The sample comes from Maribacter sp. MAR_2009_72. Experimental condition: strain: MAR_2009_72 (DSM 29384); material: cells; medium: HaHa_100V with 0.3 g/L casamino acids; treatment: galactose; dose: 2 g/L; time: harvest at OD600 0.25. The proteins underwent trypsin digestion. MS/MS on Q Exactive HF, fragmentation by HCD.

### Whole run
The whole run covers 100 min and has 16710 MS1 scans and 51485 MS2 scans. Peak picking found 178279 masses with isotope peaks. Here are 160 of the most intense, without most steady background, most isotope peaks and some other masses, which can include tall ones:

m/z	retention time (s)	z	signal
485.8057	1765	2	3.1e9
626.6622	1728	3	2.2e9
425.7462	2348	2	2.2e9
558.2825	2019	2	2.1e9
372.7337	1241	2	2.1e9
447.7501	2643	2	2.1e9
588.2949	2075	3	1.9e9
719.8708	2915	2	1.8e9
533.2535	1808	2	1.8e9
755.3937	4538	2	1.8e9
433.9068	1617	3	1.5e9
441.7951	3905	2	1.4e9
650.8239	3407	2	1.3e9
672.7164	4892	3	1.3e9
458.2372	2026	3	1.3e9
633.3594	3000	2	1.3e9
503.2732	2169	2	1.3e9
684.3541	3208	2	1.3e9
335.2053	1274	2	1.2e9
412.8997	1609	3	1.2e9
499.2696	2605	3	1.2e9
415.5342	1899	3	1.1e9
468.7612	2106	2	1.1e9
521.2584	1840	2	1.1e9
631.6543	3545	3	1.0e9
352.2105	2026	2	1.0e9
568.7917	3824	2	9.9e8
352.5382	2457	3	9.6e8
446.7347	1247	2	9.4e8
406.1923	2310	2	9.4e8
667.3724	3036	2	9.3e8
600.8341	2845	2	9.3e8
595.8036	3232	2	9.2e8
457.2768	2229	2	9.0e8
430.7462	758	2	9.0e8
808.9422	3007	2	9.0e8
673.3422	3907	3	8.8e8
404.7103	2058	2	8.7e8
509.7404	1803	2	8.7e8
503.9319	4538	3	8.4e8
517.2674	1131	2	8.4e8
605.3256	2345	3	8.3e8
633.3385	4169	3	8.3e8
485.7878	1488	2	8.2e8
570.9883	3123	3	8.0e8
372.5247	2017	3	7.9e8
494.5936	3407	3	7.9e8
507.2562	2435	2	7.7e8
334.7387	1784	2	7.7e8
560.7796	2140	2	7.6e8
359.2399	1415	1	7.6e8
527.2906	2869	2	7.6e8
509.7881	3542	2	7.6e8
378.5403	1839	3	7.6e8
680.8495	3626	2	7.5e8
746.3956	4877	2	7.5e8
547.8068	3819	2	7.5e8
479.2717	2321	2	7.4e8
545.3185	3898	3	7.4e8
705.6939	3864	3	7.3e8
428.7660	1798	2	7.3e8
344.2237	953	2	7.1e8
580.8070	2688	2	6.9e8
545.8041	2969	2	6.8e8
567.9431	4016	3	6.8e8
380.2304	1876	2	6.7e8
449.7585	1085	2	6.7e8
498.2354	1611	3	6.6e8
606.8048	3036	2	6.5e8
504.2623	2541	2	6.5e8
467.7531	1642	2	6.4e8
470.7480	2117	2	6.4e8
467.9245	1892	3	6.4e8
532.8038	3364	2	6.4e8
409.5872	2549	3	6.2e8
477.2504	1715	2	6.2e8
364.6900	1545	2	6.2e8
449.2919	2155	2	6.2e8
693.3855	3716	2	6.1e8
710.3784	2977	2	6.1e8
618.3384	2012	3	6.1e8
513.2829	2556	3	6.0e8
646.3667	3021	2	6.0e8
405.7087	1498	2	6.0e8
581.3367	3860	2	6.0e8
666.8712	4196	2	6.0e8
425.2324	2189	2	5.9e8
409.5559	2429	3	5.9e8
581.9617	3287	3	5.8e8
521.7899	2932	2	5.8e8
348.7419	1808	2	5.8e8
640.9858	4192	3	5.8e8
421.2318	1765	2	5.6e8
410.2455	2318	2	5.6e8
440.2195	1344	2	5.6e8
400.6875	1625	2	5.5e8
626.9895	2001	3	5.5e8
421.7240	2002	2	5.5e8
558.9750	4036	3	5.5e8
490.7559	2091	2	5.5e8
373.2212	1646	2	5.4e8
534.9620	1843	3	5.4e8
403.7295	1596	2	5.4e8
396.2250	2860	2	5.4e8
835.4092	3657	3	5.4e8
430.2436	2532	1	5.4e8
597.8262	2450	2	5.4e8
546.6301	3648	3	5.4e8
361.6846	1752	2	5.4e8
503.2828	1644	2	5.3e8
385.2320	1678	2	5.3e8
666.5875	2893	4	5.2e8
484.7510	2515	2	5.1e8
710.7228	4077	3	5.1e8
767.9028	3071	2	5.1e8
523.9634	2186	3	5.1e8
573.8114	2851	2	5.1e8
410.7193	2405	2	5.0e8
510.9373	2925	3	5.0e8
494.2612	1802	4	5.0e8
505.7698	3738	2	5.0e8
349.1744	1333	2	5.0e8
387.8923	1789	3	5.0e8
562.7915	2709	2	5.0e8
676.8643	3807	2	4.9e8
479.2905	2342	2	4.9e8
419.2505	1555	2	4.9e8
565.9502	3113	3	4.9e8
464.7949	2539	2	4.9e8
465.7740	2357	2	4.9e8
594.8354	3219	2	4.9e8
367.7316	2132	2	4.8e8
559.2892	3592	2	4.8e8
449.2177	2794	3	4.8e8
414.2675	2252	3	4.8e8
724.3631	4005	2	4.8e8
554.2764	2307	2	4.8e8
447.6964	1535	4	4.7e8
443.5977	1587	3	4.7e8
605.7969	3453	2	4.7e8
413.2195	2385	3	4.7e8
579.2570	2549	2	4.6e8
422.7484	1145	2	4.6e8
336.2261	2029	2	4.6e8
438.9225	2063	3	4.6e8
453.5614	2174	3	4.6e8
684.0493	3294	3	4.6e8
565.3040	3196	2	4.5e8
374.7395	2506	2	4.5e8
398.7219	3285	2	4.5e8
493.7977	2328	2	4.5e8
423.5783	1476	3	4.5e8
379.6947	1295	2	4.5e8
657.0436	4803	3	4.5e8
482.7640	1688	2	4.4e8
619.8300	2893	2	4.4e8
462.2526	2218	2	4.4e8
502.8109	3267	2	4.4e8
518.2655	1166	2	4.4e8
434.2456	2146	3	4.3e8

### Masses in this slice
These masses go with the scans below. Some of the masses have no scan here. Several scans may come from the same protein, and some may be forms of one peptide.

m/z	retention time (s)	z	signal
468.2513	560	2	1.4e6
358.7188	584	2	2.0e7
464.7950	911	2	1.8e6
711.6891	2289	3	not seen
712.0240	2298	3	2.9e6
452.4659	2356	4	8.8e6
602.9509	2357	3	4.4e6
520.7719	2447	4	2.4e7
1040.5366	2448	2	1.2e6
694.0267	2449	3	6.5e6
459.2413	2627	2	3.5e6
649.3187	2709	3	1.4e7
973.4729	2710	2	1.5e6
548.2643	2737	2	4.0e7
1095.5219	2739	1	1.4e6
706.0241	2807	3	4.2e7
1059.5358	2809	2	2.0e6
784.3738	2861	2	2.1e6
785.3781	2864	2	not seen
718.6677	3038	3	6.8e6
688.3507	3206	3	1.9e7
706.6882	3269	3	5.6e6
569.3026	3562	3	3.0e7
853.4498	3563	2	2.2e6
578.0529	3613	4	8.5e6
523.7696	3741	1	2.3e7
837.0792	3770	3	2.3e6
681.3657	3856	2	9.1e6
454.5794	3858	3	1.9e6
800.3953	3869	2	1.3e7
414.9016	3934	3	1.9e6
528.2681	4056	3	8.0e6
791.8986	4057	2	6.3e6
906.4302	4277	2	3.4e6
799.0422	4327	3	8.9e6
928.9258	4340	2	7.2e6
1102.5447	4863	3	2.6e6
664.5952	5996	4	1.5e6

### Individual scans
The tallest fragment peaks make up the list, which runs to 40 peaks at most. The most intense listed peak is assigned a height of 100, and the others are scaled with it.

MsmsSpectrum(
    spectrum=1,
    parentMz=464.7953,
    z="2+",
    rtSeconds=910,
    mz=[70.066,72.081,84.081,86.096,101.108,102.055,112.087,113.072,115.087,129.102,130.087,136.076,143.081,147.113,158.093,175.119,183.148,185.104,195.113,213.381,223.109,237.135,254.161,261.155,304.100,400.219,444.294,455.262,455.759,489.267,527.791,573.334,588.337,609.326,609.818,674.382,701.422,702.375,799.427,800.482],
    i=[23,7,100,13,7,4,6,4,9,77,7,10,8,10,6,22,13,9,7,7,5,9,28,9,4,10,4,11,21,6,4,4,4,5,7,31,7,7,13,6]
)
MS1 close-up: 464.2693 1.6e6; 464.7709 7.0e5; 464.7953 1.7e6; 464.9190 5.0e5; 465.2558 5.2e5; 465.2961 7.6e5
Interpretation: KVLVVENK [fairly confident, 90%]
From: DNA-binding transcriptional response regulator, NtrC family, contains REC, AAA-type ATPase, and a Fis-type DNA-binding domains (SAMN05192540_2201, A0A1H4P9S4, Maribacter dokdonensis)
Peak identities:
- 72.08: immonium V
- 84.08: immonium K-NH3
- 86.10: immonium L/I
- 101.11: a(1)
- 102.06: immonium E
- 129.10: y(1)-H2O
- 130.09: y(1)-NH3
- 147.11: y(1)
- 261.16: y(2)
- 489.27: y(4)
- 588.34: y(5)
- 701.42: y(6)
- 800.48: y(7)

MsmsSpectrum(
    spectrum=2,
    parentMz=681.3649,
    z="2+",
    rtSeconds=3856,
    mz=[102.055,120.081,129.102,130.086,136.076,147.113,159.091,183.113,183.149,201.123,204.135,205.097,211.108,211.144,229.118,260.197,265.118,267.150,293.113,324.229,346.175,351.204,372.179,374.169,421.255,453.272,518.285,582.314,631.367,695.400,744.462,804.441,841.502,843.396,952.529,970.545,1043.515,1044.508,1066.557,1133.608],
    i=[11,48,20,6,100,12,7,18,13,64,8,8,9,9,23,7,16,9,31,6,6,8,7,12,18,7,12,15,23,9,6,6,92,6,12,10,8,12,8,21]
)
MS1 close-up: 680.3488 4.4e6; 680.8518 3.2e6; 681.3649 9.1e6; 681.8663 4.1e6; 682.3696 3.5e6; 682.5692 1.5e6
Interpretation: EVYEPILEELK [confident, 99%]
Peak identities:
- 102.06: a(1)
- 129.10: y(1)-H2O
- 130.09: y(1)-NH3
- 136.08: immonium Y
- 147.11: y(1)
- 183.15: int PI-CO
- 201.12: a(2)
- 211.11: b(2)-H2O
- 211.14: int PI
- 229.12: b(2)
- 260.20: y(2)
- 265.12: int YE-CO
- 293.11: int YE
- 324.23: int PIL
- 372.18: int LEE
- 374.17: b(3)-H2O
- 421.26: y(7)²⁺
- 453.27: int EPIL
- 518.29: y(4)
- 582.31: int PILEE
- 631.37: y(5)
- 695.40: int PILEEL
- 841.50: y(7)
- 952.53: y(8)-H2O
- 970.55: y(8)
- 1133.61: y(9)

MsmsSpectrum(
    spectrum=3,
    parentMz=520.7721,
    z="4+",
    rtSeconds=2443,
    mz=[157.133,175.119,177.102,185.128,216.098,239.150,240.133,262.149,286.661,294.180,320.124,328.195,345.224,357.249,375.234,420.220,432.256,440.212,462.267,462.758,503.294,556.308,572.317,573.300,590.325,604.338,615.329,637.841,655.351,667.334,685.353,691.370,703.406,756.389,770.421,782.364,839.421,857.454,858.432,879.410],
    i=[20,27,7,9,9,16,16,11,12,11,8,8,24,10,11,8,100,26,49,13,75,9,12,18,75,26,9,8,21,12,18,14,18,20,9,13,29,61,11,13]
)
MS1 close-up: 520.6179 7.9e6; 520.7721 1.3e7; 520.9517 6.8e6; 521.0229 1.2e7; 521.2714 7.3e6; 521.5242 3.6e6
Interpretation: QKAELDKVSAGFDSTASGLR [fairly confident, 90%]
Peak identities:
- 175.12: y(1)
- 216.10: int SAG
- 239.15: b(2)-H2O
- 240.13: b(2)-NH3
- 320.12: int GFD
- 328.20: b(3)
- 345.22: y(3)
- 432.26: y(4)
- 440.21: b(4)-NH3
- 503.29: y(5)
- 604.34: y(6)
- 637.84: b(12)²⁺
- 667.33: b(6)-H2O
- 685.35: b(6)
- 691.37: y(7)

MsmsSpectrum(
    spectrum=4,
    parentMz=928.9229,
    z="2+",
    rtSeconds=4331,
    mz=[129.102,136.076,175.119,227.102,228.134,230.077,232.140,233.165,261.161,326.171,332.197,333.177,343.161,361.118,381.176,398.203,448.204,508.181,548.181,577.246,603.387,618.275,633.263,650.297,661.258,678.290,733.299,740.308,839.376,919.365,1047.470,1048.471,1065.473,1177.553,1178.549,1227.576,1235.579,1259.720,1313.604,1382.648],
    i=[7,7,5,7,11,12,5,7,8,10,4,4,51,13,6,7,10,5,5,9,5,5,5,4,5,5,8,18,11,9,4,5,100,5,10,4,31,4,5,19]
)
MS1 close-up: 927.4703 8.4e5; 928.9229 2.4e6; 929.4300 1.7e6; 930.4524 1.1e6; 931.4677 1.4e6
Interpretation: not identified
A peptide near this m/z would explain some peaks: INDMFGLPEVYEDADK/2 at m/z 928.42, with b(2) 228.13, y(3) 333.18, b(3) 343.16, y(4) 448.20, y(5) 577.25, b(6) 678.29, y(6) 740.31, y(7) 839.38, y(9) 1065.47, y(11) 1235.58, y(12) 1382.65

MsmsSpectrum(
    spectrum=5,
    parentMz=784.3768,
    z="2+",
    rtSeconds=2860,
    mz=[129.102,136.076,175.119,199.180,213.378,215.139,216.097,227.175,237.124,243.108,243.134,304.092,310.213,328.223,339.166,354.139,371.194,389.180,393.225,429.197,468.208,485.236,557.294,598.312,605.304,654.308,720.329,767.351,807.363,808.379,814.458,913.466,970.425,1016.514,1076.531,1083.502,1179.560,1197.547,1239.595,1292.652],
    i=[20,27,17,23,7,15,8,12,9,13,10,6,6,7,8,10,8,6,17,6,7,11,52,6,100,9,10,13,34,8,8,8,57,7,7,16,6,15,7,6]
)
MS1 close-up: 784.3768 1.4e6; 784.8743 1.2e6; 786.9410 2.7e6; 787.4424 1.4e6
Interpretation: IEQNLYSDPDFAR [confident, 99%]
Peak identities:
- 136.08: immonium Y
- 175.12: y(1)
- 215.14: a(2)
- 243.11: int QN
- 243.13: b(2)
- 371.19: b(3)
- 393.23: y(3)
- 468.21: b(4)-NH3
- 485.24: b(4)
- 598.31: b(5)
- 605.30: y(5)
- 654.31: y(11)-H2O²⁺
- 720.33: y(6)
- 807.36: y(7)
- 970.43: y(8)
- 1083.50: y(9)
- 1197.55: y(10)

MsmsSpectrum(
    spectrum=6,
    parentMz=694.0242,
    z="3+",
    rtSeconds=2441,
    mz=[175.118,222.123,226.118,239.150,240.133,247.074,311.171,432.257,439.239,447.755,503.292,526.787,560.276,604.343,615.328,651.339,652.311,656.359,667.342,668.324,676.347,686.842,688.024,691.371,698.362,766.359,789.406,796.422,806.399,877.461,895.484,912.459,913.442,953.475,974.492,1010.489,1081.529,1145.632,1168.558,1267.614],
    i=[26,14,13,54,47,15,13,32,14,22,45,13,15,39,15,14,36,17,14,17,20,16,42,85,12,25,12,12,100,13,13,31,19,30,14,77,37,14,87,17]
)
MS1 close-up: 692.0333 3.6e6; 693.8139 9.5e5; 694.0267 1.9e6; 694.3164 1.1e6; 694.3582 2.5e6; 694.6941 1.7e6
The same neutral mass as scan 3, at another charge and at about the same time. Shared peaks include scan 3's y(1), y(4), y(5), y(6) and y(7).
Interpretation: QKAELDKVSAGFDSTASGLR [confident, 99%]
Peak identities:
- 175.12: y(1)
- 239.15: b(2)-H2O
- 240.13: b(2)-NH3
- 311.17: b(3)-NH3
- 432.26: y(4)
- 447.76: b(8)-H2O²⁺
- 503.29: y(5)
- 526.79: b(10)-H2O²⁺
- 604.34: y(6)
- 651.34: y(19)³⁺
- 667.34: b(6)-H2O
- 668.32: b(6)-NH3
- 686.84: b(13)-NH3²⁺
- 688.02: prec-H2O³⁺
- 691.37: y(7)
- 698.36: y(14)²⁺
- 796.42: b(7)-NH3
- 806.40: y(8)
- 895.48: b(8)-NH3
- 912.46: y(18)²⁺
- 953.48: y(9)
- 1010.49: y(10)
- 1081.53: y(11)
- 1168.56: y(12)
- 1267.61: y(13)

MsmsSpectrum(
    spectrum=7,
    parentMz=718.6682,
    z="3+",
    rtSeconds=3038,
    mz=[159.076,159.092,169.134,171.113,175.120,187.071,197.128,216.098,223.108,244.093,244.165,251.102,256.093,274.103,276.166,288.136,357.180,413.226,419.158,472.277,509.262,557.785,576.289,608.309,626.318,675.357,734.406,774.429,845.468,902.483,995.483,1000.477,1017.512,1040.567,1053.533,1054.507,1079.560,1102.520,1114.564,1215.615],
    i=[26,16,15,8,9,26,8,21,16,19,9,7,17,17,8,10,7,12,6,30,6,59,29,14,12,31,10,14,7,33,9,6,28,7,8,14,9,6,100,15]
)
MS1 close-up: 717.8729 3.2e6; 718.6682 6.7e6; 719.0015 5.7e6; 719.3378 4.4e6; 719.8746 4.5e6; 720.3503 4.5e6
Interpretation: DASYTNTWTPN[Deamidated]GAVVYHTR [confident, 99%]
Peak identities:
- 159.08: a(2)
- 159.09: immonium W
- 171.11: int AV
- 175.12: y(1)
- 187.07: b(2)
- 216.10: int TN
- 223.11: int SY-CO
- 244.09: int N[Deamidated]GA
- 251.10: int SY
- 256.09: b(3)-H2O
- 274.10: b(3)
- 276.17: y(2)
- 288.14: int TW
- 413.23: y(3)
- 419.16: b(4)-H2O
- 509.26: y(9)²⁺
- 557.79: y(10)²⁺
- 576.29: y(4)
- 608.31: y(11)²⁺
- 675.36: y(5)
- 774.43: y(6)
- 845.47: y(7)
- 902.48: y(8)
- 1000.48: y(9)-NH3
- 1017.51: y(9)
- 1114.56: y(10)
- 1215.62: y(11)

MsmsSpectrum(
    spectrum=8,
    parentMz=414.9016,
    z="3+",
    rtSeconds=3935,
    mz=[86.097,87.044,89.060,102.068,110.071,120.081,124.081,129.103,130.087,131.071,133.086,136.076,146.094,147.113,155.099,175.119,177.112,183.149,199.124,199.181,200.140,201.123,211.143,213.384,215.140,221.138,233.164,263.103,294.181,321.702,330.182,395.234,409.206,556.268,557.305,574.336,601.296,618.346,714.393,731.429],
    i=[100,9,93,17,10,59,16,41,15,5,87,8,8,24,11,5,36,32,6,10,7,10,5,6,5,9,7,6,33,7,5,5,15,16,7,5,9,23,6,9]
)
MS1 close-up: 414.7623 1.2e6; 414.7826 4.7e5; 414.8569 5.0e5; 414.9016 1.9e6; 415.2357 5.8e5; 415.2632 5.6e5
Interpretation: AKIFNLFDFK [confident, 99%]
Peak identities:
- 86.10: immonium L/I
- 120.08: immonium F
- 129.10: y(1)-H2O
- 130.09: y(1)-NH3
- 147.11: y(1)
- 200.14: b(2)
- 294.18: y(2)
- 409.21: y(3)
- 557.31: b(5)-NH3
- 574.34: b(5)

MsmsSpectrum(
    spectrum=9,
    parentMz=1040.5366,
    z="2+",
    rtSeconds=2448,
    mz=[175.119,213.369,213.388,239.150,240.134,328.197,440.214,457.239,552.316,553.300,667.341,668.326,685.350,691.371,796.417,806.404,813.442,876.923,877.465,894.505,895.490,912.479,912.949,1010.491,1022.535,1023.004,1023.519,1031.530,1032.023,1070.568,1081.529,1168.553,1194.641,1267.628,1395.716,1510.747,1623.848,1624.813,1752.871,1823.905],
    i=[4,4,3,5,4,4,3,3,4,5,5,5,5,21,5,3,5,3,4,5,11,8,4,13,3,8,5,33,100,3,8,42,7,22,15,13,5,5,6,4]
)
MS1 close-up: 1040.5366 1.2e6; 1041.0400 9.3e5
Same neutral mass as scan 3, in a different charge state and at about the same time. Shared peaks include that scan's b(3), b(6), y(1) and y(7).
Interpretation: QKAELDKVSAGFDSTASGLR [confident, 99%]
Peak identities:
- 175.12: y(1)
- 239.15: b(2)-H2O
- 240.13: b(2)-NH3
- 328.20: b(3)
- 440.21: b(4)-NH3
- 457.24: b(4)
- 552.32: b(5)-H2O
- 553.30: b(5)-NH3
- 667.34: b(6)-H2O
- 668.33: b(6)-NH3
- 685.35: b(6)
- 691.37: y(7)
- 796.42: b(7)-NH3
- 806.40: y(8)
- 813.44: b(7)
- 894.51: b(8)-H2O
- 895.49: b(8)-NH3
- 1010.49: y(10)
- 1031.53: prec-H2O²⁺
- 1032.02: prec-NH3²⁺
- 1070.57: b(10)
- 1081.53: y(11)
- 1168.55: y(12)
- 1267.63: y(13)
- 1395.72: y(14)
- 1510.75: y(15)
- 1623.85: y(16)
- 1752.87: y(17)
- 1823.91: y(18)

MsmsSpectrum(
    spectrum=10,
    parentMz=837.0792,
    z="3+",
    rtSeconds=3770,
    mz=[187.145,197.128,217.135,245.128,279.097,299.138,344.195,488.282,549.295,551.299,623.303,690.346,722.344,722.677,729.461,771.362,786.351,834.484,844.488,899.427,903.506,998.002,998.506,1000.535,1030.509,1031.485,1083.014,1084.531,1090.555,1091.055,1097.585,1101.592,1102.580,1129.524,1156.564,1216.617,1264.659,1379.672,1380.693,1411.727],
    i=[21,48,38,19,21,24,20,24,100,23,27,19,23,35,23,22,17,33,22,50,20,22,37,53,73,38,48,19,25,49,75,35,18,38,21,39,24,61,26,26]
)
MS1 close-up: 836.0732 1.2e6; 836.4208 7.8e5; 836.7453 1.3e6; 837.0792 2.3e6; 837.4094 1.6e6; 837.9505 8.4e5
Interpretation: VPFPSNEQMVYDAGEDLKNNLK at M+1 [fairly confident, 90%]
From: Lipoprotein (SAMN05192545_1182, A0ABY0UA34, Maribacter dokdonensis)
Peak identities:
- 197.13: b(2)
- 344.20: b(3)
- 488.28: y(4)
- 551.30: y(10)²⁺
- 690.35: y(12)²⁺
- 722.34: y(19)³⁺
- 722.68: y(19)³⁺ 13C
- 729.46: y(6)
- 771.36: b(7)
- 844.49: y(7)
- 899.43: b(8)
- 1083.01: y(19)²⁺
- 1101.59: y(10)
- 1129.52: b(10)
- 1216.62: y(11)
- 1379.67: y(12)

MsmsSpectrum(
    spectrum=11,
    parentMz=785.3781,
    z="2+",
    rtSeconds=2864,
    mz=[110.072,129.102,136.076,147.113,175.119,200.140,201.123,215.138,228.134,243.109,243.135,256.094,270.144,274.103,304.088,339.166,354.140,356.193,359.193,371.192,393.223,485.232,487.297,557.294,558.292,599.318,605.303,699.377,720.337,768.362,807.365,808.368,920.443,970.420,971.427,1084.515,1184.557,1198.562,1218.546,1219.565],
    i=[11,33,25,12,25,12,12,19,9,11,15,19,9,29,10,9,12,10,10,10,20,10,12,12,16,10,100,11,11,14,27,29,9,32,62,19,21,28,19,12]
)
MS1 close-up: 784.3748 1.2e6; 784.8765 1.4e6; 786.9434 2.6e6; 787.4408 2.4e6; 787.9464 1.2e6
Interpretation: IEQNLYSDPDFAR at M+2 [confident, 99%]
Peak identities:
- 136.08: immonium Y
- 175.12: y(1)
- 215.14: a(2)
- 243.14: b(2)
- 356.19: int QNL
- 371.19: b(3)
- 393.22: y(3)
- 485.23: b(4)
- 605.30: y(5)
- 720.34: y(6)
- 807.37: y(7)
- 808.37: y(7) 13C
- 970.42: y(8)
- 971.43: y(8) 13C

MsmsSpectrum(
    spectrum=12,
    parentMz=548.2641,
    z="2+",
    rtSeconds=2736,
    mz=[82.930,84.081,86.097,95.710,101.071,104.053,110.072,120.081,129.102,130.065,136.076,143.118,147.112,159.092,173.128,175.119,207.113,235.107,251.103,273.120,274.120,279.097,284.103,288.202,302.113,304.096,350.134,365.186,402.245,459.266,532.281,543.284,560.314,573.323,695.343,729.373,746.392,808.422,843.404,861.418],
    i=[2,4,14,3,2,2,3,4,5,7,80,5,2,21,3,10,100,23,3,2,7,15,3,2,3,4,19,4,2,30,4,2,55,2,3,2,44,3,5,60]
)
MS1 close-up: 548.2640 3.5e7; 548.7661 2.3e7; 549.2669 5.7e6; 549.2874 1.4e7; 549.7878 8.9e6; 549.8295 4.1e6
Interpretation: AYDWTGNIR [confident, 99%]
From: DNA-binding transcriptional response regulator, NtrC family, contains REC, AAA-type ATPase, and a Fis-type DNA-binding domains (SAMN05192540_2201, A0A1H4P9S4, Maribacter dokdonensis)
Peak identities:
- 86.10: immonium L/I
- 136.08: immonium Y
- 159.09: immonium W
- 175.12: y(1)
- 207.11: a(2)
- 235.11: b(2)
- 251.10: int YD-CO
- 273.12: int TGN
- 274.12: int DW-CO
- 279.10: int YD
- 288.20: y(2)
- 302.11: int DW
- 350.13: b(3)
- 365.19: y(6)-NH3²⁺
- 402.25: y(3)
- 459.27: y(4)
- 543.28: y(5)-NH3
- 560.31: y(5)
- 729.37: y(6)-NH3
- 746.39: y(6)
- 843.40: y(7)-H2O
- 861.42: y(7)

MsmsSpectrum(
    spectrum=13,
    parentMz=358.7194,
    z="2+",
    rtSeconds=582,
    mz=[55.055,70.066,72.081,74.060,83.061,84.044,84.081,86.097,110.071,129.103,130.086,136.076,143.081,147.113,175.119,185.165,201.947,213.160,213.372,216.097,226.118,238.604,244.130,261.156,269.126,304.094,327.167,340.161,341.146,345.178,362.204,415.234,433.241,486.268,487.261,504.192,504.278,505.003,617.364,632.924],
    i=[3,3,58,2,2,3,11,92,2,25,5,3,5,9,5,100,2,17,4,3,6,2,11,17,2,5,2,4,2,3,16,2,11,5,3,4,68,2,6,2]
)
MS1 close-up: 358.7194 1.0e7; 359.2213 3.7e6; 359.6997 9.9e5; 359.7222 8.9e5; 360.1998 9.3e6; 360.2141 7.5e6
Interpretation: VIAATNK [leaning, 70%]; alternatively VLAATNK [doubtful, 25%]
Leucine and isoleucine cannot be told apart here.
From: a variant or close relative of DNA-binding transcriptional response regulator, NtrC family, contains REC, AAA-type ATPase, and a Fis-type DNA-binding domains (SAMN05192540_2201, A0A1H4P9S4, Maribacter dokdonensis)
Peak identities (best match):
- 72.08: immonium V
- 74.06: immonium T
- 84.08: immonium K-NH3
- 86.10: immonium L/I
- 129.10: y(1)-H2O
- 130.09: y(1)-NH3
- 143.08: int AA
- 147.11: y(1)
- 185.17: a(2)
- 213.16: b(2)
- 216.10: int TN
- 244.13: y(2)-NH3
- 261.16: y(2)
- 345.18: y(3)-NH3
- 362.20: y(3)
- 415.23: y(4)-H2O
- 433.24: y(4)
- 486.27: y(5)-H2O
- 504.28: y(5)
- 617.36: y(6)

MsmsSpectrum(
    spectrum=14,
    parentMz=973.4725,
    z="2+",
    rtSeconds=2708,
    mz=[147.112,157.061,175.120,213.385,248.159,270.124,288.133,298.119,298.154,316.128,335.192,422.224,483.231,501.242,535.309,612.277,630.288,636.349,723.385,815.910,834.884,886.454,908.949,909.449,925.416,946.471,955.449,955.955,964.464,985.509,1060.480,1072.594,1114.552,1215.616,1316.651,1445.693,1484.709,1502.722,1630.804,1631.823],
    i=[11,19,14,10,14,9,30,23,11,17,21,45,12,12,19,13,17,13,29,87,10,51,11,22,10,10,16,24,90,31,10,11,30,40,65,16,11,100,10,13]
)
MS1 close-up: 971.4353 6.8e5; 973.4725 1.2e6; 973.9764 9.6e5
Interpretation: EWKGETTEVYSTISSTK [confident, 99%]
Peak identities:
- 147.11: y(1)
- 248.16: y(2)
- 288.13: a(2)
- 298.12: b(2)-H2O
- 316.13: b(2)
- 335.19: y(3)
- 422.22: y(4)
- 483.23: b(4)-H2O
- 501.24: b(4)
- 535.31: y(5)
- 612.28: b(10)²⁺
- 630.29: b(5)
- 636.35: y(6)
- 723.39: y(7)
- 815.91: y(15)²⁺
- 886.45: y(8)
- 908.95: y(16)²⁺
- 909.45: y(16)²⁺ 13C
- 964.46: prec-H2O²⁺
- 985.51: y(9)
- 1060.48: b(9)
- 1114.55: y(10)
- 1215.62: y(11)
- 1316.65: y(12)
- 1445.69: y(13)
- 1484.71: y(14)-H2O
- 1502.72: y(14)
- 1630.80: y(15)

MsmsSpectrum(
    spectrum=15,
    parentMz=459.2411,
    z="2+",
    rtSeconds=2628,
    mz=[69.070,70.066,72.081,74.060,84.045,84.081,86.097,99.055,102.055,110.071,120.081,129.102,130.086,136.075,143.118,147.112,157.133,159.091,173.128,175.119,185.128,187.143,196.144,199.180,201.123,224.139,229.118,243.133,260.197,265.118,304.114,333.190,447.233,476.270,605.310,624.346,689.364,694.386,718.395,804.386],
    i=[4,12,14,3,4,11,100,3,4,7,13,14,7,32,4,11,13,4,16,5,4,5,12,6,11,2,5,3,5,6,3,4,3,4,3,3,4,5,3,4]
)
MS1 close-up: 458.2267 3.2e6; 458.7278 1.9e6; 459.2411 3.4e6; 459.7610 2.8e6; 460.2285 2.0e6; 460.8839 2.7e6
Interpretation: IDELNWK [confident, 99%]
From: Lrp/AsnC family transcriptional regulator, leucine-responsive regulatory protein (SAMN05192545_2322, A0ABY0UML8, Maribacter dokdonensis)
Peak identities:
- 84.05: immonium E-H2O
- 84.08: immonium K-NH3
- 86.10: immonium L/I
- 102.06: immonium E
- 129.10: y(1)-H2O
- 130.09: y(1)-NH3
- 147.11: y(1)
- 159.09: immonium W
- 201.12: a(2)
- 229.12: b(2)
- 243.13: int EL
- 333.19: y(2)
- 447.23: y(3)
- 689.36: y(5)
- 804.39: y(6)

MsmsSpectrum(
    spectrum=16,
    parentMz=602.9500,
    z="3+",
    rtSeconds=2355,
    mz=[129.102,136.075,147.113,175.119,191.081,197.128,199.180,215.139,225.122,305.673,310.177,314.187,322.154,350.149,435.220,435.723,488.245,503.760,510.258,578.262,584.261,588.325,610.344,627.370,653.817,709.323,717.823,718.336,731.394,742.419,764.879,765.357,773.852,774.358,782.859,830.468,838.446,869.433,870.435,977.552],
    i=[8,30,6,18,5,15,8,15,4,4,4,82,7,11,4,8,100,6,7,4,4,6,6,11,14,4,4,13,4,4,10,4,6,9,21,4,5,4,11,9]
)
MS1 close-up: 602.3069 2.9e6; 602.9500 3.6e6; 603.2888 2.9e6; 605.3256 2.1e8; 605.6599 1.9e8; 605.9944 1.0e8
Interpretation: EIEEGNFREDLYHR [fairly confident, 90%]
From: DNA-binding transcriptional response regulator, NtrC family, contains REC, AAA-type ATPase, and a Fis-type DNA-binding domains (SAMN05192540_2201, A0A1H4P9S4, Maribacter dokdonensis)
Peak identities:
- 136.08: immonium Y
- 175.12: y(1)
- 215.14: a(2)
- 225.12: b(2)-H2O
- 588.33: y(4)
- 653.82: y(10)²⁺
- 718.34: y(11)²⁺
- 773.85: y(12)-H2O²⁺
- 774.36: y(12)-H2O²⁺ 13C
- 782.86: y(12)²⁺

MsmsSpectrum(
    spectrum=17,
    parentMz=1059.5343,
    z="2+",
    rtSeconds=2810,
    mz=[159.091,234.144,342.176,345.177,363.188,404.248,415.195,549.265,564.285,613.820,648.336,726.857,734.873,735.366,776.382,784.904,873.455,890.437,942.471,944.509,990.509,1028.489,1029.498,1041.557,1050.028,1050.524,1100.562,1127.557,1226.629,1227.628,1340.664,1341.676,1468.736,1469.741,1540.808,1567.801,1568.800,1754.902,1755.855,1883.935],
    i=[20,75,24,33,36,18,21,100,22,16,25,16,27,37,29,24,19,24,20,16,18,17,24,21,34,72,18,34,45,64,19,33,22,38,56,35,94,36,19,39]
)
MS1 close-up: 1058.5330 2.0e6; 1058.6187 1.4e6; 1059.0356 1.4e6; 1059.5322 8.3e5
Interpretation: RVGPNASSMQVVNQVWESK at M+2 [fairly confident, 90%]
Peak identities:
- 159.09: immonium W
- 234.14: y(2)
- 342.18: int VNQ
- 345.18: y(3)-H2O
- 363.19: y(3)
- 415.20: int VWE
- 549.27: y(4)
- 564.29: b(11)²⁺
- 613.82: b(12)²⁺
- 648.34: y(5)
- 734.87: b(14)²⁺
- 890.44: y(7)
- 1028.49: b(10)
- 1029.50: b(10) 13C
- 1050.03: prec-NH3²⁺
- 1050.52: prec-NH3²⁺ 13C
- 1127.56: b(11)
- 1226.63: b(12)
- 1227.63: b(12) 13C
- 1340.66: b(13)
- 1341.68: b(13) 13C
- 1468.74: b(14)
- 1469.74: b(14) 13C
- 1567.80: b(15)
- 1568.80: b(15) 13C

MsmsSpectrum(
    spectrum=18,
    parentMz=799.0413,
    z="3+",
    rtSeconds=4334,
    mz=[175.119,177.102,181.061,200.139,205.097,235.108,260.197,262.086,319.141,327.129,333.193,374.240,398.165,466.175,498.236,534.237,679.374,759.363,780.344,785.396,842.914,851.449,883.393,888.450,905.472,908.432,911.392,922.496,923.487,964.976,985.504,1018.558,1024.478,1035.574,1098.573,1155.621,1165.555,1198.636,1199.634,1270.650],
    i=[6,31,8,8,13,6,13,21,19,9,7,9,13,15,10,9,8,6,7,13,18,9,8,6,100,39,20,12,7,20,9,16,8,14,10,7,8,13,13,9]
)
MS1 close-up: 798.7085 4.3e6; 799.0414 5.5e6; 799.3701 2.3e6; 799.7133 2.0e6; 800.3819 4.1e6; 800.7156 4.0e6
Interpretation: unidentified

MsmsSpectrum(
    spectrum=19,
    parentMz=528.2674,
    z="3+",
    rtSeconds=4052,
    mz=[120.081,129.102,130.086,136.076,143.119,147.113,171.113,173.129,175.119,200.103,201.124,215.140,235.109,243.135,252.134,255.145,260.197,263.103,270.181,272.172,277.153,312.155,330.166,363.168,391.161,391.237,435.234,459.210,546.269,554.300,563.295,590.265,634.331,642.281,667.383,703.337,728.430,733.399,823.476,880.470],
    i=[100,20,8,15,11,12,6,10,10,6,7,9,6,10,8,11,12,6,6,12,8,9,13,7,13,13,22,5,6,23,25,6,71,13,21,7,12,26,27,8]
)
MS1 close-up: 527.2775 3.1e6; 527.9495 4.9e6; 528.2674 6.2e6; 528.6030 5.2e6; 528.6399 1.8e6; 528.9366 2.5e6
Interpretation: IESLEMFVAQYPR [confident, 99%]
Peak identities:
- 120.08: immonium F
- 136.08: immonium Y
- 143.12: int VA-CO
- 171.11: int VA
- 173.13: int SL-CO
- 175.12: y(1)
- 200.10: int AQ
- 201.12: int SL
- 215.14: a(2)
- 243.14: b(2)
- 255.15: y(2)-NH3
- 272.17: y(2)
- 312.16: b(3)-H2O
- 330.17: b(3)
- 363.17: int AQY
- 435.23: y(3)
- 459.21: int ESLE
- 546.27: y(4)-NH3
- 563.30: y(4)
- 634.33: y(5)
- 703.34: b(6)
- 733.40: y(6)
- 880.47: y(7)
Likely interfering peptide: FDQPATVGVIYMLK/3 at m/z 527.95, with y(1) 147.11, y(2) 260.20, b(2) 263.10, b(3) 391.16, y(3) 391.24, y(4) 554.30, y(5) 667.38, y(7) 823.48

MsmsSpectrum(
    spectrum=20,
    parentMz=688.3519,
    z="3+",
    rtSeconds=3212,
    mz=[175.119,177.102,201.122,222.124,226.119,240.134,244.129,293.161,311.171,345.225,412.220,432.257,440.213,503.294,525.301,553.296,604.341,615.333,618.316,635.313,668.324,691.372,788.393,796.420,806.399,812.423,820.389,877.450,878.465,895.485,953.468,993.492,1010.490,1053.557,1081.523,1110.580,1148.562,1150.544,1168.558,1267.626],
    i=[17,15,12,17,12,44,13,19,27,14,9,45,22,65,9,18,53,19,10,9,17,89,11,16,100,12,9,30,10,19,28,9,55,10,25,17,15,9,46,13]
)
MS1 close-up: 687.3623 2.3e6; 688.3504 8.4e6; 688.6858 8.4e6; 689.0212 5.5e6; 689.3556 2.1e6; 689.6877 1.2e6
Relative to scan 6, the neutral mass is about 17.02 Da lighter. Recurring here: that scan's y(6), y(7), y(8), y(9), y(10), y(11), y(12) and y(13).
Interpretation: [Gln->pyro-Glu]-QKAELDKVSAGFDSTASGLR [confident, 99%]
Peak identities:
- 175.12: y(1)
- 222.12: b(2)-H2O
- 240.13: b(2)
- 244.13: int DK
- 293.16: b(3)-H2O
- 311.17: b(3)
- 345.23: y(3)
- 412.22: a(4)
- 432.26: y(4)
- 440.21: b(4)
- 503.29: y(5)
- 525.30: a(5)
- 553.30: b(5)
- 604.34: y(6)
- 668.32: b(6)
- 691.37: y(7)
- 788.39: y(8)-H2O
- 796.42: b(7)
- 806.40: y(8)
- 812.42: y(16)²⁺
- 878.47: b(8)-NH3
- 895.49: b(8)
- 953.47: y(9)
- 1010.49: y(10)
- 1053.56: b(10)
- 1081.52: y(11)
- 1110.58: b(11)
- 1150.54: y(12)-H2O
- 1168.56: y(12)
- 1267.63: y(13)

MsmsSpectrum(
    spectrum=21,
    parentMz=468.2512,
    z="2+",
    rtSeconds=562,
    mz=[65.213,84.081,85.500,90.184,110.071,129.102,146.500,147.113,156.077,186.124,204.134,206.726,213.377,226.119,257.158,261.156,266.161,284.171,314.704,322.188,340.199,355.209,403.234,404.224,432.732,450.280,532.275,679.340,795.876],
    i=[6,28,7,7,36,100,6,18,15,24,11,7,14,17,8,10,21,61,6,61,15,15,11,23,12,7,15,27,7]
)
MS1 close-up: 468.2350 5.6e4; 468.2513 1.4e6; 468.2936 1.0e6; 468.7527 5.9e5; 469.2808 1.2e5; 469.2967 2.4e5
Interpretation: AGKFEAANK [fairly confident, 95%]
From: DNA-binding transcriptional response regulator, NtrC family, contains REC, AAA-type ATPase, and a Fis-type DNA-binding domains (SAMN05192540_2201, A0A1H4P9S4, Maribacter dokdonensis)
Peak identities:
- 84.08: immonium K-NH3
- 129.10: y(1)-H2O
- 147.11: y(1)
- 257.16: b(3)
- 261.16: y(2)
- 403.23: y(4)
- 404.22: b(4)
- 432.73: y(8)²⁺
- 532.28: y(5)
- 679.34: y(6)

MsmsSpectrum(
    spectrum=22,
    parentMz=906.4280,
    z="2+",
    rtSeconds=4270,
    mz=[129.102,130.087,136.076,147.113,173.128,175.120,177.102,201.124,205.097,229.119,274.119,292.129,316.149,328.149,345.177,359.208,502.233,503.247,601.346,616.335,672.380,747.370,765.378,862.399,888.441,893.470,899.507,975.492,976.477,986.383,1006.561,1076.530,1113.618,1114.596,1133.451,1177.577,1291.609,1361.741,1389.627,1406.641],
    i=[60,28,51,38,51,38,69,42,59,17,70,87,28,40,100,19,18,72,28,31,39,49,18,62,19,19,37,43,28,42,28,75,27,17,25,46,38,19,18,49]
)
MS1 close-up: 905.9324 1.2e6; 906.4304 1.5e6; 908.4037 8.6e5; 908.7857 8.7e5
Interpretation: unassigned

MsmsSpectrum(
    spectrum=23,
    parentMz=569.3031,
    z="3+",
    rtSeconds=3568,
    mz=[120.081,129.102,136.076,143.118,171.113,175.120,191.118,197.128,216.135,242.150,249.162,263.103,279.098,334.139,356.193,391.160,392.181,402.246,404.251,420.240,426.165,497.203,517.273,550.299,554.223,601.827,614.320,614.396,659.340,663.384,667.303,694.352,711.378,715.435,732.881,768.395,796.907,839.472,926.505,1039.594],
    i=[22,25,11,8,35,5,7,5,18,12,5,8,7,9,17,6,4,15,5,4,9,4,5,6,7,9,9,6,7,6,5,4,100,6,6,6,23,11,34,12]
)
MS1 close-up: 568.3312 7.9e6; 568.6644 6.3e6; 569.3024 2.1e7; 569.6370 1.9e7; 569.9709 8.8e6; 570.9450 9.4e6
Interpretation: LGAFDYISKPPDLNR [confident, 99%]
From: DNA-binding transcriptional response regulator, NtrC family, contains REC, AAA-type ATPase, and a Fis-type DNA-binding domains (SAMN05192540_2201, A0A1H4P9S4, Maribacter dokdonensis)
Peak identities:
- 120.08: immonium F
- 136.08: immonium Y
- 143.12: a(2)
- 171.11: b(2)
- 175.12: y(1)
- 216.14: int SK
- 242.15: b(3)
- 263.10: int FD
- 279.10: int DY
- 334.14: int AFD
- 356.19: y(6)²⁺
- 391.16: int GAFD
- 392.18: int DYI
- 402.25: y(3)
- 420.24: y(7)²⁺
- 426.17: int FDY
- 497.20: int AFDY
- 517.27: y(4)
- 601.83: y(10)²⁺
- 614.32: y(5)
- 659.34: y(11)²⁺
- 667.30: b(6)
- 694.35: y(6)-NH3
- 711.38: y(6)
- 732.88: y(12)²⁺
- 768.40: y(13)²⁺
- 796.91: y(14)²⁺
- 839.47: y(7)
- 926.51: y(8)
- 1039.59: y(9)

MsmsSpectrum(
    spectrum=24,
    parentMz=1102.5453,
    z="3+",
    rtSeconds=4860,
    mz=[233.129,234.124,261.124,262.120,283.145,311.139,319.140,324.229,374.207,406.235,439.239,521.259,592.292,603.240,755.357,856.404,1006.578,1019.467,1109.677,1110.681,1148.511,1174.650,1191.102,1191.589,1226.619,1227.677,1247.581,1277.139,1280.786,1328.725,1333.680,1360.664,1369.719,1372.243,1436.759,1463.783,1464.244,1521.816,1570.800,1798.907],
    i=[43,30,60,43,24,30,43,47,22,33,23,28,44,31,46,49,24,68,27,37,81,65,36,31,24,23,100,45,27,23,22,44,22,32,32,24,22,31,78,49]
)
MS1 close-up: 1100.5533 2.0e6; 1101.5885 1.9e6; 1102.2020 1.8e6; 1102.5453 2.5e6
Interpretation: YFYEITYNSPGGLPMPLIVEYTYADGTTK at M+2 [leaning, 80%]; alternatively YFYEITYN[Deamidated]SPGGLPMPLIVEYTYADGTTK at M+1 [doubtful, 5%]
A deamidated peptide is hard to tell from a heavier isotope of the unmodified one.
Peak identities (best match):
- 283.15: a(2)
- 311.14: b(2)
- 324.23: int PLI
- 439.24: int LPMP
- 521.26: y(5)
- 592.29: y(6)
- 603.24: b(4)
- 755.36: y(7)
- 856.40: y(8)
- 1019.47: y(9)
- 1148.51: y(10)
- 1247.58: y(11)
- 1360.66: y(12)
- 1570.80: y(14)
- 1798.91: y(16)

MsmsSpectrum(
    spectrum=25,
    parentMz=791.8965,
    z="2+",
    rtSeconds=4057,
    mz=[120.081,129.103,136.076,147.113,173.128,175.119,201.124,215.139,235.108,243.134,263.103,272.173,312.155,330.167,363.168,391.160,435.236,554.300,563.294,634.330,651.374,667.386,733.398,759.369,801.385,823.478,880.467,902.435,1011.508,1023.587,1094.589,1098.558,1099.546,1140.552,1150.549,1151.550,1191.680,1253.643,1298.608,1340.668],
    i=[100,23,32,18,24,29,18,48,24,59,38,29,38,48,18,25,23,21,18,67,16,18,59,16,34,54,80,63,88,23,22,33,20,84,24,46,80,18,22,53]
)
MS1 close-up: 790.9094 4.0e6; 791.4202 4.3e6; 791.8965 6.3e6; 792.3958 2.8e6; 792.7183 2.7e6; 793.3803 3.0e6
Same neutral mass as scan 19, at another charge and at about the same time. Shared peaks include scan 19's b(3), y(1), y(2), y(3), y(4), y(5), y(6) and y(7).
Interpretation: IESLEMFVAQYPR [fairly confident, 90%]
Peak identities:
- 120.08: immonium F
- 136.08: immonium Y
- 173.13: int SL-CO
- 175.12: y(1)
- 201.12: int SL
- 215.14: a(2)
- 243.13: b(2)
- 272.17: y(2)
- 312.16: b(3)-H2O
- 330.17: b(3)
- 363.17: int AQY
- 435.24: y(3)
- 563.29: y(4)
- 634.33: y(5)
- 733.40: y(6)
- 880.47: y(7)
- 1011.51: y(8)
- 1140.55: y(9)
- 1253.64: y(10)
- 1340.67: y(11)
Likely interfering peptide: FDQPATVGVIYMLK/2 at m/z 791.42, with y(1) 147.11, b(2) 263.10, b(3) 391.16, y(4) 554.30, y(5) 667.39, b(7) 759.37, y(7) 823.48, y(9) 1023.59, y(11) 1191.68

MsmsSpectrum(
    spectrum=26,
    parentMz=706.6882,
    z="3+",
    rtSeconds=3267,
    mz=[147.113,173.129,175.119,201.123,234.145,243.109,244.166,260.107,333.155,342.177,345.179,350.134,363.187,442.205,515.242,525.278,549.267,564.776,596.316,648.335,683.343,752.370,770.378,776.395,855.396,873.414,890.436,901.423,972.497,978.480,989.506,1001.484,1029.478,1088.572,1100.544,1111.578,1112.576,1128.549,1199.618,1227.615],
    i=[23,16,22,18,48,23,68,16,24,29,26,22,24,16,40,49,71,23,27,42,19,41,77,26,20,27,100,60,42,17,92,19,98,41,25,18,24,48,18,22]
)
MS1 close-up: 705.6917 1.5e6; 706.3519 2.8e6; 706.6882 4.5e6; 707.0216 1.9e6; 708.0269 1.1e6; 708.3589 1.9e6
Interpretation: RVGPN[Deamidated]ASSMQVVNQVWESK at M+1 [fairly confident, 90%]
Peak identities:
- 147.11: y(1)
- 234.15: y(2)
- 243.11: int NQ
- 260.11: int MQ
- 342.18: b(7)²⁺
- 345.18: y(3)-H2O
- 363.19: y(3)
- 442.21: b(9)-H2O²⁺
- 515.24: b(10)²⁺
- 525.28: b(5)
- 549.27: y(4)
- 564.78: b(11)²⁺
- 596.32: b(6)
- 648.34: y(5)
- 683.34: b(7)
- 752.37: b(8)-H2O
- 770.38: b(8)
- 776.40: y(6)
- 873.41: y(7)-NH3
- 890.44: y(7)
- 901.42: b(9)
- 989.51: y(8)
- 1001.48: a(10)
- 1029.48: b(10)
- 1088.57: y(9)
- 1128.55: b(11)
- 1199.62: a(12)
- 1227.62: b(12)

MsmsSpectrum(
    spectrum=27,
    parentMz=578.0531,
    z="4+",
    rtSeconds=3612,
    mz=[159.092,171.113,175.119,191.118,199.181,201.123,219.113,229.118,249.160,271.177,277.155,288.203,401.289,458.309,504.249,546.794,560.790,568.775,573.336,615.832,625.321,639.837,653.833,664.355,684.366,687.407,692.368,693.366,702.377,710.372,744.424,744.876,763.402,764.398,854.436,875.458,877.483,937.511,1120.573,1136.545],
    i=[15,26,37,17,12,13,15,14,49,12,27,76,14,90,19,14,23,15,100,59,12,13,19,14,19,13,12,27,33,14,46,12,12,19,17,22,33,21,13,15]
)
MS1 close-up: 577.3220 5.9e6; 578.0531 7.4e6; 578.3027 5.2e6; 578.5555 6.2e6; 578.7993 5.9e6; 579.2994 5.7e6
Interpretation: GIIDDKNNHLWLSTEDGIIR [confident, 99%]
Peak identities:
- 159.09: immonium W
- 171.11: b(2)
- 175.12: y(1)
- 201.12: int LS
- 229.12: int ID
- 271.18: y(2)-NH3
- 288.20: y(2)
- 401.29: y(3)
- 458.31: y(4)
- 504.25: b(9)²⁺
- 560.79: b(10)²⁺
- 573.34: y(5)
- 625.32: b(6)-NH3
- 653.83: b(11)²⁺
- 684.37: y(6)-H2O
- 702.38: y(6)
- 710.37: b(12)²⁺
- 744.88: b(13)-H2O²⁺
- 1120.57: b(10)

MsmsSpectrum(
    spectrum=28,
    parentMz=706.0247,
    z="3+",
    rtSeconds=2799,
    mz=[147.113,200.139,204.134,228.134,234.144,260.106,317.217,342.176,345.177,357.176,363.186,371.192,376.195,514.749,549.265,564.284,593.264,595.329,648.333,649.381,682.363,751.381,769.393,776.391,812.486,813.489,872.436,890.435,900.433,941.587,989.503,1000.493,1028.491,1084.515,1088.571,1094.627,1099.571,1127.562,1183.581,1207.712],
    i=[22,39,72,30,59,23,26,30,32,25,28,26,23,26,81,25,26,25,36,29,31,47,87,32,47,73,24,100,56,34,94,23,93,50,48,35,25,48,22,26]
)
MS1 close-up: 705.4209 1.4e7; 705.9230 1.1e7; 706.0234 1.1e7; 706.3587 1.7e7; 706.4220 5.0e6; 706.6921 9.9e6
Interpretation: RVGPNASSMQVVNQVWESK [confident, 99%]
Peak identities:
- 147.11: y(1)
- 200.14: int QV-CO
- 228.13: int QV
- 234.14: y(2)
- 260.11: int MQ
- 342.18: int VNQ
- 345.18: y(3)-H2O
- 363.19: y(3)
- 376.20: b(8)-H2O²⁺
- 514.75: b(10)²⁺
- 549.27: y(4)
- 564.28: b(11)²⁺
- 595.33: b(6)
- 648.33: y(5)
- 682.36: b(7)
- 751.38: b(8)-H2O
- 769.39: b(8)
- 776.39: y(6)
- 872.44: a(9)
- 890.44: y(7)
- 900.43: b(9)
- 989.50: y(8)
- 1000.49: a(10)
- 1028.49: b(10)
- 1088.57: y(9)
- 1099.57: a(11)
- 1127.56: b(11)

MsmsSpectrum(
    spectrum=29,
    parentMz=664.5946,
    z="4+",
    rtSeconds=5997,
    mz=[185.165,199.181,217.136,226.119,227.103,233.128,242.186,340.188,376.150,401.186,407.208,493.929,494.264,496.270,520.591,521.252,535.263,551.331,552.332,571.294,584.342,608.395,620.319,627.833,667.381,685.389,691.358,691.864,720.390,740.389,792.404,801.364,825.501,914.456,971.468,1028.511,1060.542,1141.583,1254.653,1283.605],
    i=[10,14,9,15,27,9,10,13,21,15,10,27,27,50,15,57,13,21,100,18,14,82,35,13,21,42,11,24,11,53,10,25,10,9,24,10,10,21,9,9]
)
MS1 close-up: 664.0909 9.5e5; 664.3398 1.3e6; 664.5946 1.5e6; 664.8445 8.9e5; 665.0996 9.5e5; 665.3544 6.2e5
Interpretation: IKPEIPFIMISGHGDLDTAVNTMR [fairly confident, 90%]
From: DNA-binding transcriptional response regulator, NtrC family, contains REC, AAA-type ATPase, and a Fis-type DNA-binding domains (SAMN05192540_2201, A0A1H4P9S4, Maribacter dokdonensis)
Peak identities:
- 242.19: b(2)
- 407.21: y(3)
- 521.25: y(4)
- 620.32: y(5)
- 691.36: y(6)
- 792.40: y(7)

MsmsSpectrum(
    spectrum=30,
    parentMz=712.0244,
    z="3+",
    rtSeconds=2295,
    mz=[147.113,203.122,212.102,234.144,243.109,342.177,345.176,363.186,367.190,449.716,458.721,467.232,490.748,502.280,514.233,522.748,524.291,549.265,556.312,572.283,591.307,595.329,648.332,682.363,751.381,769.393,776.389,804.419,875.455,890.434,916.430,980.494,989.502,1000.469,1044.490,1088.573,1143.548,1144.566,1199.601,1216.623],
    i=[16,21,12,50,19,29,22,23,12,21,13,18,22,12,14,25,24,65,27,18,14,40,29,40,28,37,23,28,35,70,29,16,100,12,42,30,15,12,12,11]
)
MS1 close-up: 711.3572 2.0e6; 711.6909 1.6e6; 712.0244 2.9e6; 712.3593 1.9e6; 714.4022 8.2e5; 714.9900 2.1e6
Interpretation: RVGPNASSM[Oxidation]QVVNQVWESK at M+2 [confident, 99%]
Peak identities:
- 147.11: y(1)
- 212.10: int PN
- 234.14: y(2)
- 243.11: int NQ
- 342.18: int VNQ
- 345.18: y(3)-H2O
- 363.19: y(3)
- 449.72: b(9)-H2O²⁺
- 458.72: b(9)²⁺
- 514.23: b(10)-NH3²⁺
- 522.75: b(10)²⁺
- 524.29: b(5)
- 549.27: y(4)
- 572.28: b(11)²⁺
- 595.33: b(6)
- 648.33: y(5)
- 682.36: b(7)
- 751.38: b(8)-H2O
- 769.39: b(8)
- 776.39: y(6)
- 890.43: y(7)
- 916.43: b(9)
- 980.49: b(10)-CH4SO
- 989.50: y(8)
- 1044.49: b(10)
- 1088.57: y(9)
- 1143.55: b(11)
- 1199.60: y(10)-NH3
- 1216.62: y(10)

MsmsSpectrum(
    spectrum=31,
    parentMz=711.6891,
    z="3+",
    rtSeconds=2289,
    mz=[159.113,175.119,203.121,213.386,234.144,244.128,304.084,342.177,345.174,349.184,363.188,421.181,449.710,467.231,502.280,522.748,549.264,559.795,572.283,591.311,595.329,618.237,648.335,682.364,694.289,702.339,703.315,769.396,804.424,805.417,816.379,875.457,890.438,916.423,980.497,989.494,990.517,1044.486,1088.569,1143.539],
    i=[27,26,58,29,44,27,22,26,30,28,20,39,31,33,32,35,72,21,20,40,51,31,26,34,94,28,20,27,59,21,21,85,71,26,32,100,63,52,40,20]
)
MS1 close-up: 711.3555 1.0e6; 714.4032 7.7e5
Interpretation: RVGPNASSM[Oxidation]QVVNQVWESK at M+1 [confident, 99%]
Peak identities:
- 234.14: y(2)
- 342.18: int VNQ
- 345.17: y(3)-H2O
- 363.19: y(3)
- 449.71: b(9)-H2O²⁺
- 522.75: b(10)²⁺
- 549.26: y(4)
- 572.28: b(11)²⁺
- 595.33: b(6)
- 648.34: y(5)
- 682.36: b(7)
- 769.40: b(8)
- 890.44: y(7)
- 916.42: b(9)
- 989.49: y(8)
- 1044.49: b(10)
- 1088.57: y(9)
- 1143.54: b(11)

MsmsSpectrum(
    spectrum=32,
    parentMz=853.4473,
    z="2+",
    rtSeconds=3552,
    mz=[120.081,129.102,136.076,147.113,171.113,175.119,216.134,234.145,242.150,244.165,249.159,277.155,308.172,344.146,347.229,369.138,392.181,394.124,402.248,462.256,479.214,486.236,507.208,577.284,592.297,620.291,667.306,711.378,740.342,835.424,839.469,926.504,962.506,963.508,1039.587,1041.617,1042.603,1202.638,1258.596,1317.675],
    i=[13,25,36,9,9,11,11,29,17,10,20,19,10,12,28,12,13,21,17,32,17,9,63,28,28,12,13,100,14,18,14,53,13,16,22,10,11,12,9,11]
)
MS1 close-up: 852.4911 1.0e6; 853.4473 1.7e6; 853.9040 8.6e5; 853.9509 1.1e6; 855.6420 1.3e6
The same neutral mass as scan 23, in a different charge state and at about the same time. The peaks in common include scan 23's b(3), b(6), y(1), y(3), y(6), y(7), y(8) and y(9).
Interpretation: LGAFDYISKPPDLNR [confident, 99%]
From: DNA-binding transcriptional response regulator, NtrC family, contains REC, AAA-type ATPase, and a Fis-type DNA-binding domains (SAMN05192540_2201, A0A1H4P9S4, Maribacter dokdonensis)
Peak identities:
- 120.08: immonium F
- 136.08: immonium Y
- 171.11: b(2)
- 175.12: y(1)
- 216.13: int SK
- 242.15: b(3)
- 249.16: int YI-CO
- 277.16: int YI
- 392.18: int DYI
- 402.25: y(3)
- 479.21: int DYIS
- 486.24: b(5)-H2O
- 667.31: b(6)
- 711.38: y(6)
- 839.47: y(7)
- 926.50: y(8)
- 1039.59: y(9)
- 1202.64: y(10)
- 1317.68: y(11)

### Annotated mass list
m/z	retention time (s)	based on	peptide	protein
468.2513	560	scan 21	AGKFEAANK	DNA-binding transcriptional response regulator, NtrC family, contains REC, AAA-type ATPase, and a Fis-type DNA-binding domains (A0A1H4P9S4)
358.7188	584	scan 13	VIAATNK (I or L uncertain)	a variant or close relative of DNA-binding transcriptional response regulator, NtrC family, contains REC, AAA-type ATPase, and a Fis-type DNA-binding domains (A0A1H4P9S4)
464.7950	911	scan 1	KVLVVENK	DNA-binding transcriptional response regulator, NtrC family, contains REC, AAA-type ATPase, and a Fis-type DNA-binding domains (A0A1H4P9S4)
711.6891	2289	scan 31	RVGPNASSM[Oxidation]QVVNQVWESK at M+1	-
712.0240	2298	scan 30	RVGPNASSM[Oxidation]QVVNQVWESK at M+2	-
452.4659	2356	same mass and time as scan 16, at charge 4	EIEEGNFREDLYHR	DNA-binding transcriptional response regulator, NtrC family, contains REC, AAA-type ATPase, and a Fis-type DNA-binding domains (A0A1H4P9S4)
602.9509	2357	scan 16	EIEEGNFREDLYHR	DNA-binding transcriptional response regulator, NtrC family, contains REC, AAA-type ATPase, and a Fis-type DNA-binding domains (A0A1H4P9S4)
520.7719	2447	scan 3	QKAELDKVSAGFDSTASGLR	-
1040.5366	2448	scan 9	QKAELDKVSAGFDSTASGLR	-
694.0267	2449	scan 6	QKAELDKVSAGFDSTASGLR	-
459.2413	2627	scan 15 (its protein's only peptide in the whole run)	IDELNWK	Lrp/AsnC family transcriptional regulator, leucine-responsive regulatory protein (A0ABY0UML8) (rests on one peptide)
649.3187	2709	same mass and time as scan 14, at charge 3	EWKGETTEVYSTISSTK	-
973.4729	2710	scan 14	EWKGETTEVYSTISSTK	-
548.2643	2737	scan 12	AYDWTGNIR	DNA-binding transcriptional response regulator, NtrC family, contains REC, AAA-type ATPase, and a Fis-type DNA-binding domains (A0A1H4P9S4)
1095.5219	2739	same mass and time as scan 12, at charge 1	AYDWTGNIR	DNA-binding transcriptional response regulator, NtrC family, contains REC, AAA-type ATPase, and a Fis-type DNA-binding domains (A0A1H4P9S4)
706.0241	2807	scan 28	RVGPNASSMQVVNQVWESK	-
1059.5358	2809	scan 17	RVGPNASSMQVVNQVWESK at M+2	-
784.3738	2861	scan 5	IEQNLYSDPDFAR	-
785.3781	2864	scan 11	IEQNLYSDPDFAR at M+2	-
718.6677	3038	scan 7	DASYTNTWTPN[Deamidated]GAVVYHTR	-
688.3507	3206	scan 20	[Gln->pyro-Glu]-QKAELDKVSAGFDSTASGLR	-
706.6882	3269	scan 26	RVGPN[Deamidated]ASSMQVVNQVWESK at M+1	-
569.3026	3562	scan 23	LGAFDYISKPPDLNR	DNA-binding transcriptional response regulator, NtrC family, contains REC, AAA-type ATPase, and a Fis-type DNA-binding domains (A0A1H4P9S4)
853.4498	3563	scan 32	LGAFDYISKPPDLNR	DNA-binding transcriptional response regulator, NtrC family, contains REC, AAA-type ATPase, and a Fis-type DNA-binding domains (A0A1H4P9S4)
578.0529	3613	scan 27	GIIDDKNNHLWLSTEDGIIR	-
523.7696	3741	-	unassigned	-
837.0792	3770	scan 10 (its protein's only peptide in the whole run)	VPFPSNEQMVYDAGEDLKNNLK at M+1	Lipoprotein (A0ABY0UA34) (rests on one peptide)
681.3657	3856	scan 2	EVYEPILEELK	-
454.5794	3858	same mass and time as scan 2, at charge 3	EVYEPILEELK	-
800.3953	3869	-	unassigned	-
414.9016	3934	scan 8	AKIFNLFDFK	-
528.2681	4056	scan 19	IESLEMFVAQYPR	-
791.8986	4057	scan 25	IESLEMFVAQYPR	-
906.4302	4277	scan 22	unassigned	-
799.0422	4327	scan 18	unassigned	-
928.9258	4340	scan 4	unassigned	-
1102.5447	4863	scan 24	YFYEITYNSPGGLPMPLIVEYTYADGTTK at M+2 (uncertain)	-
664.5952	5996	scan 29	IKPEIPFIMISGHGDLDTAVNTMR	DNA-binding transcriptional response regulator, NtrC family, contains REC, AAA-type ATPase, and a Fis-type DNA-binding domains (A0A1H4P9S4)

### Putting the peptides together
- Scans 1, 12, 13, 16, 21, 23, 29 and 32: 7 peptides of DNA-binding transcriptional response regulator, NtrC family, contains REC, AAA-type ATPase, and a Fis-type DNA-binding domains (SAMN05192540_2201, A0A1H4P9S4, Maribacter dokdonensis) or of its close relatives.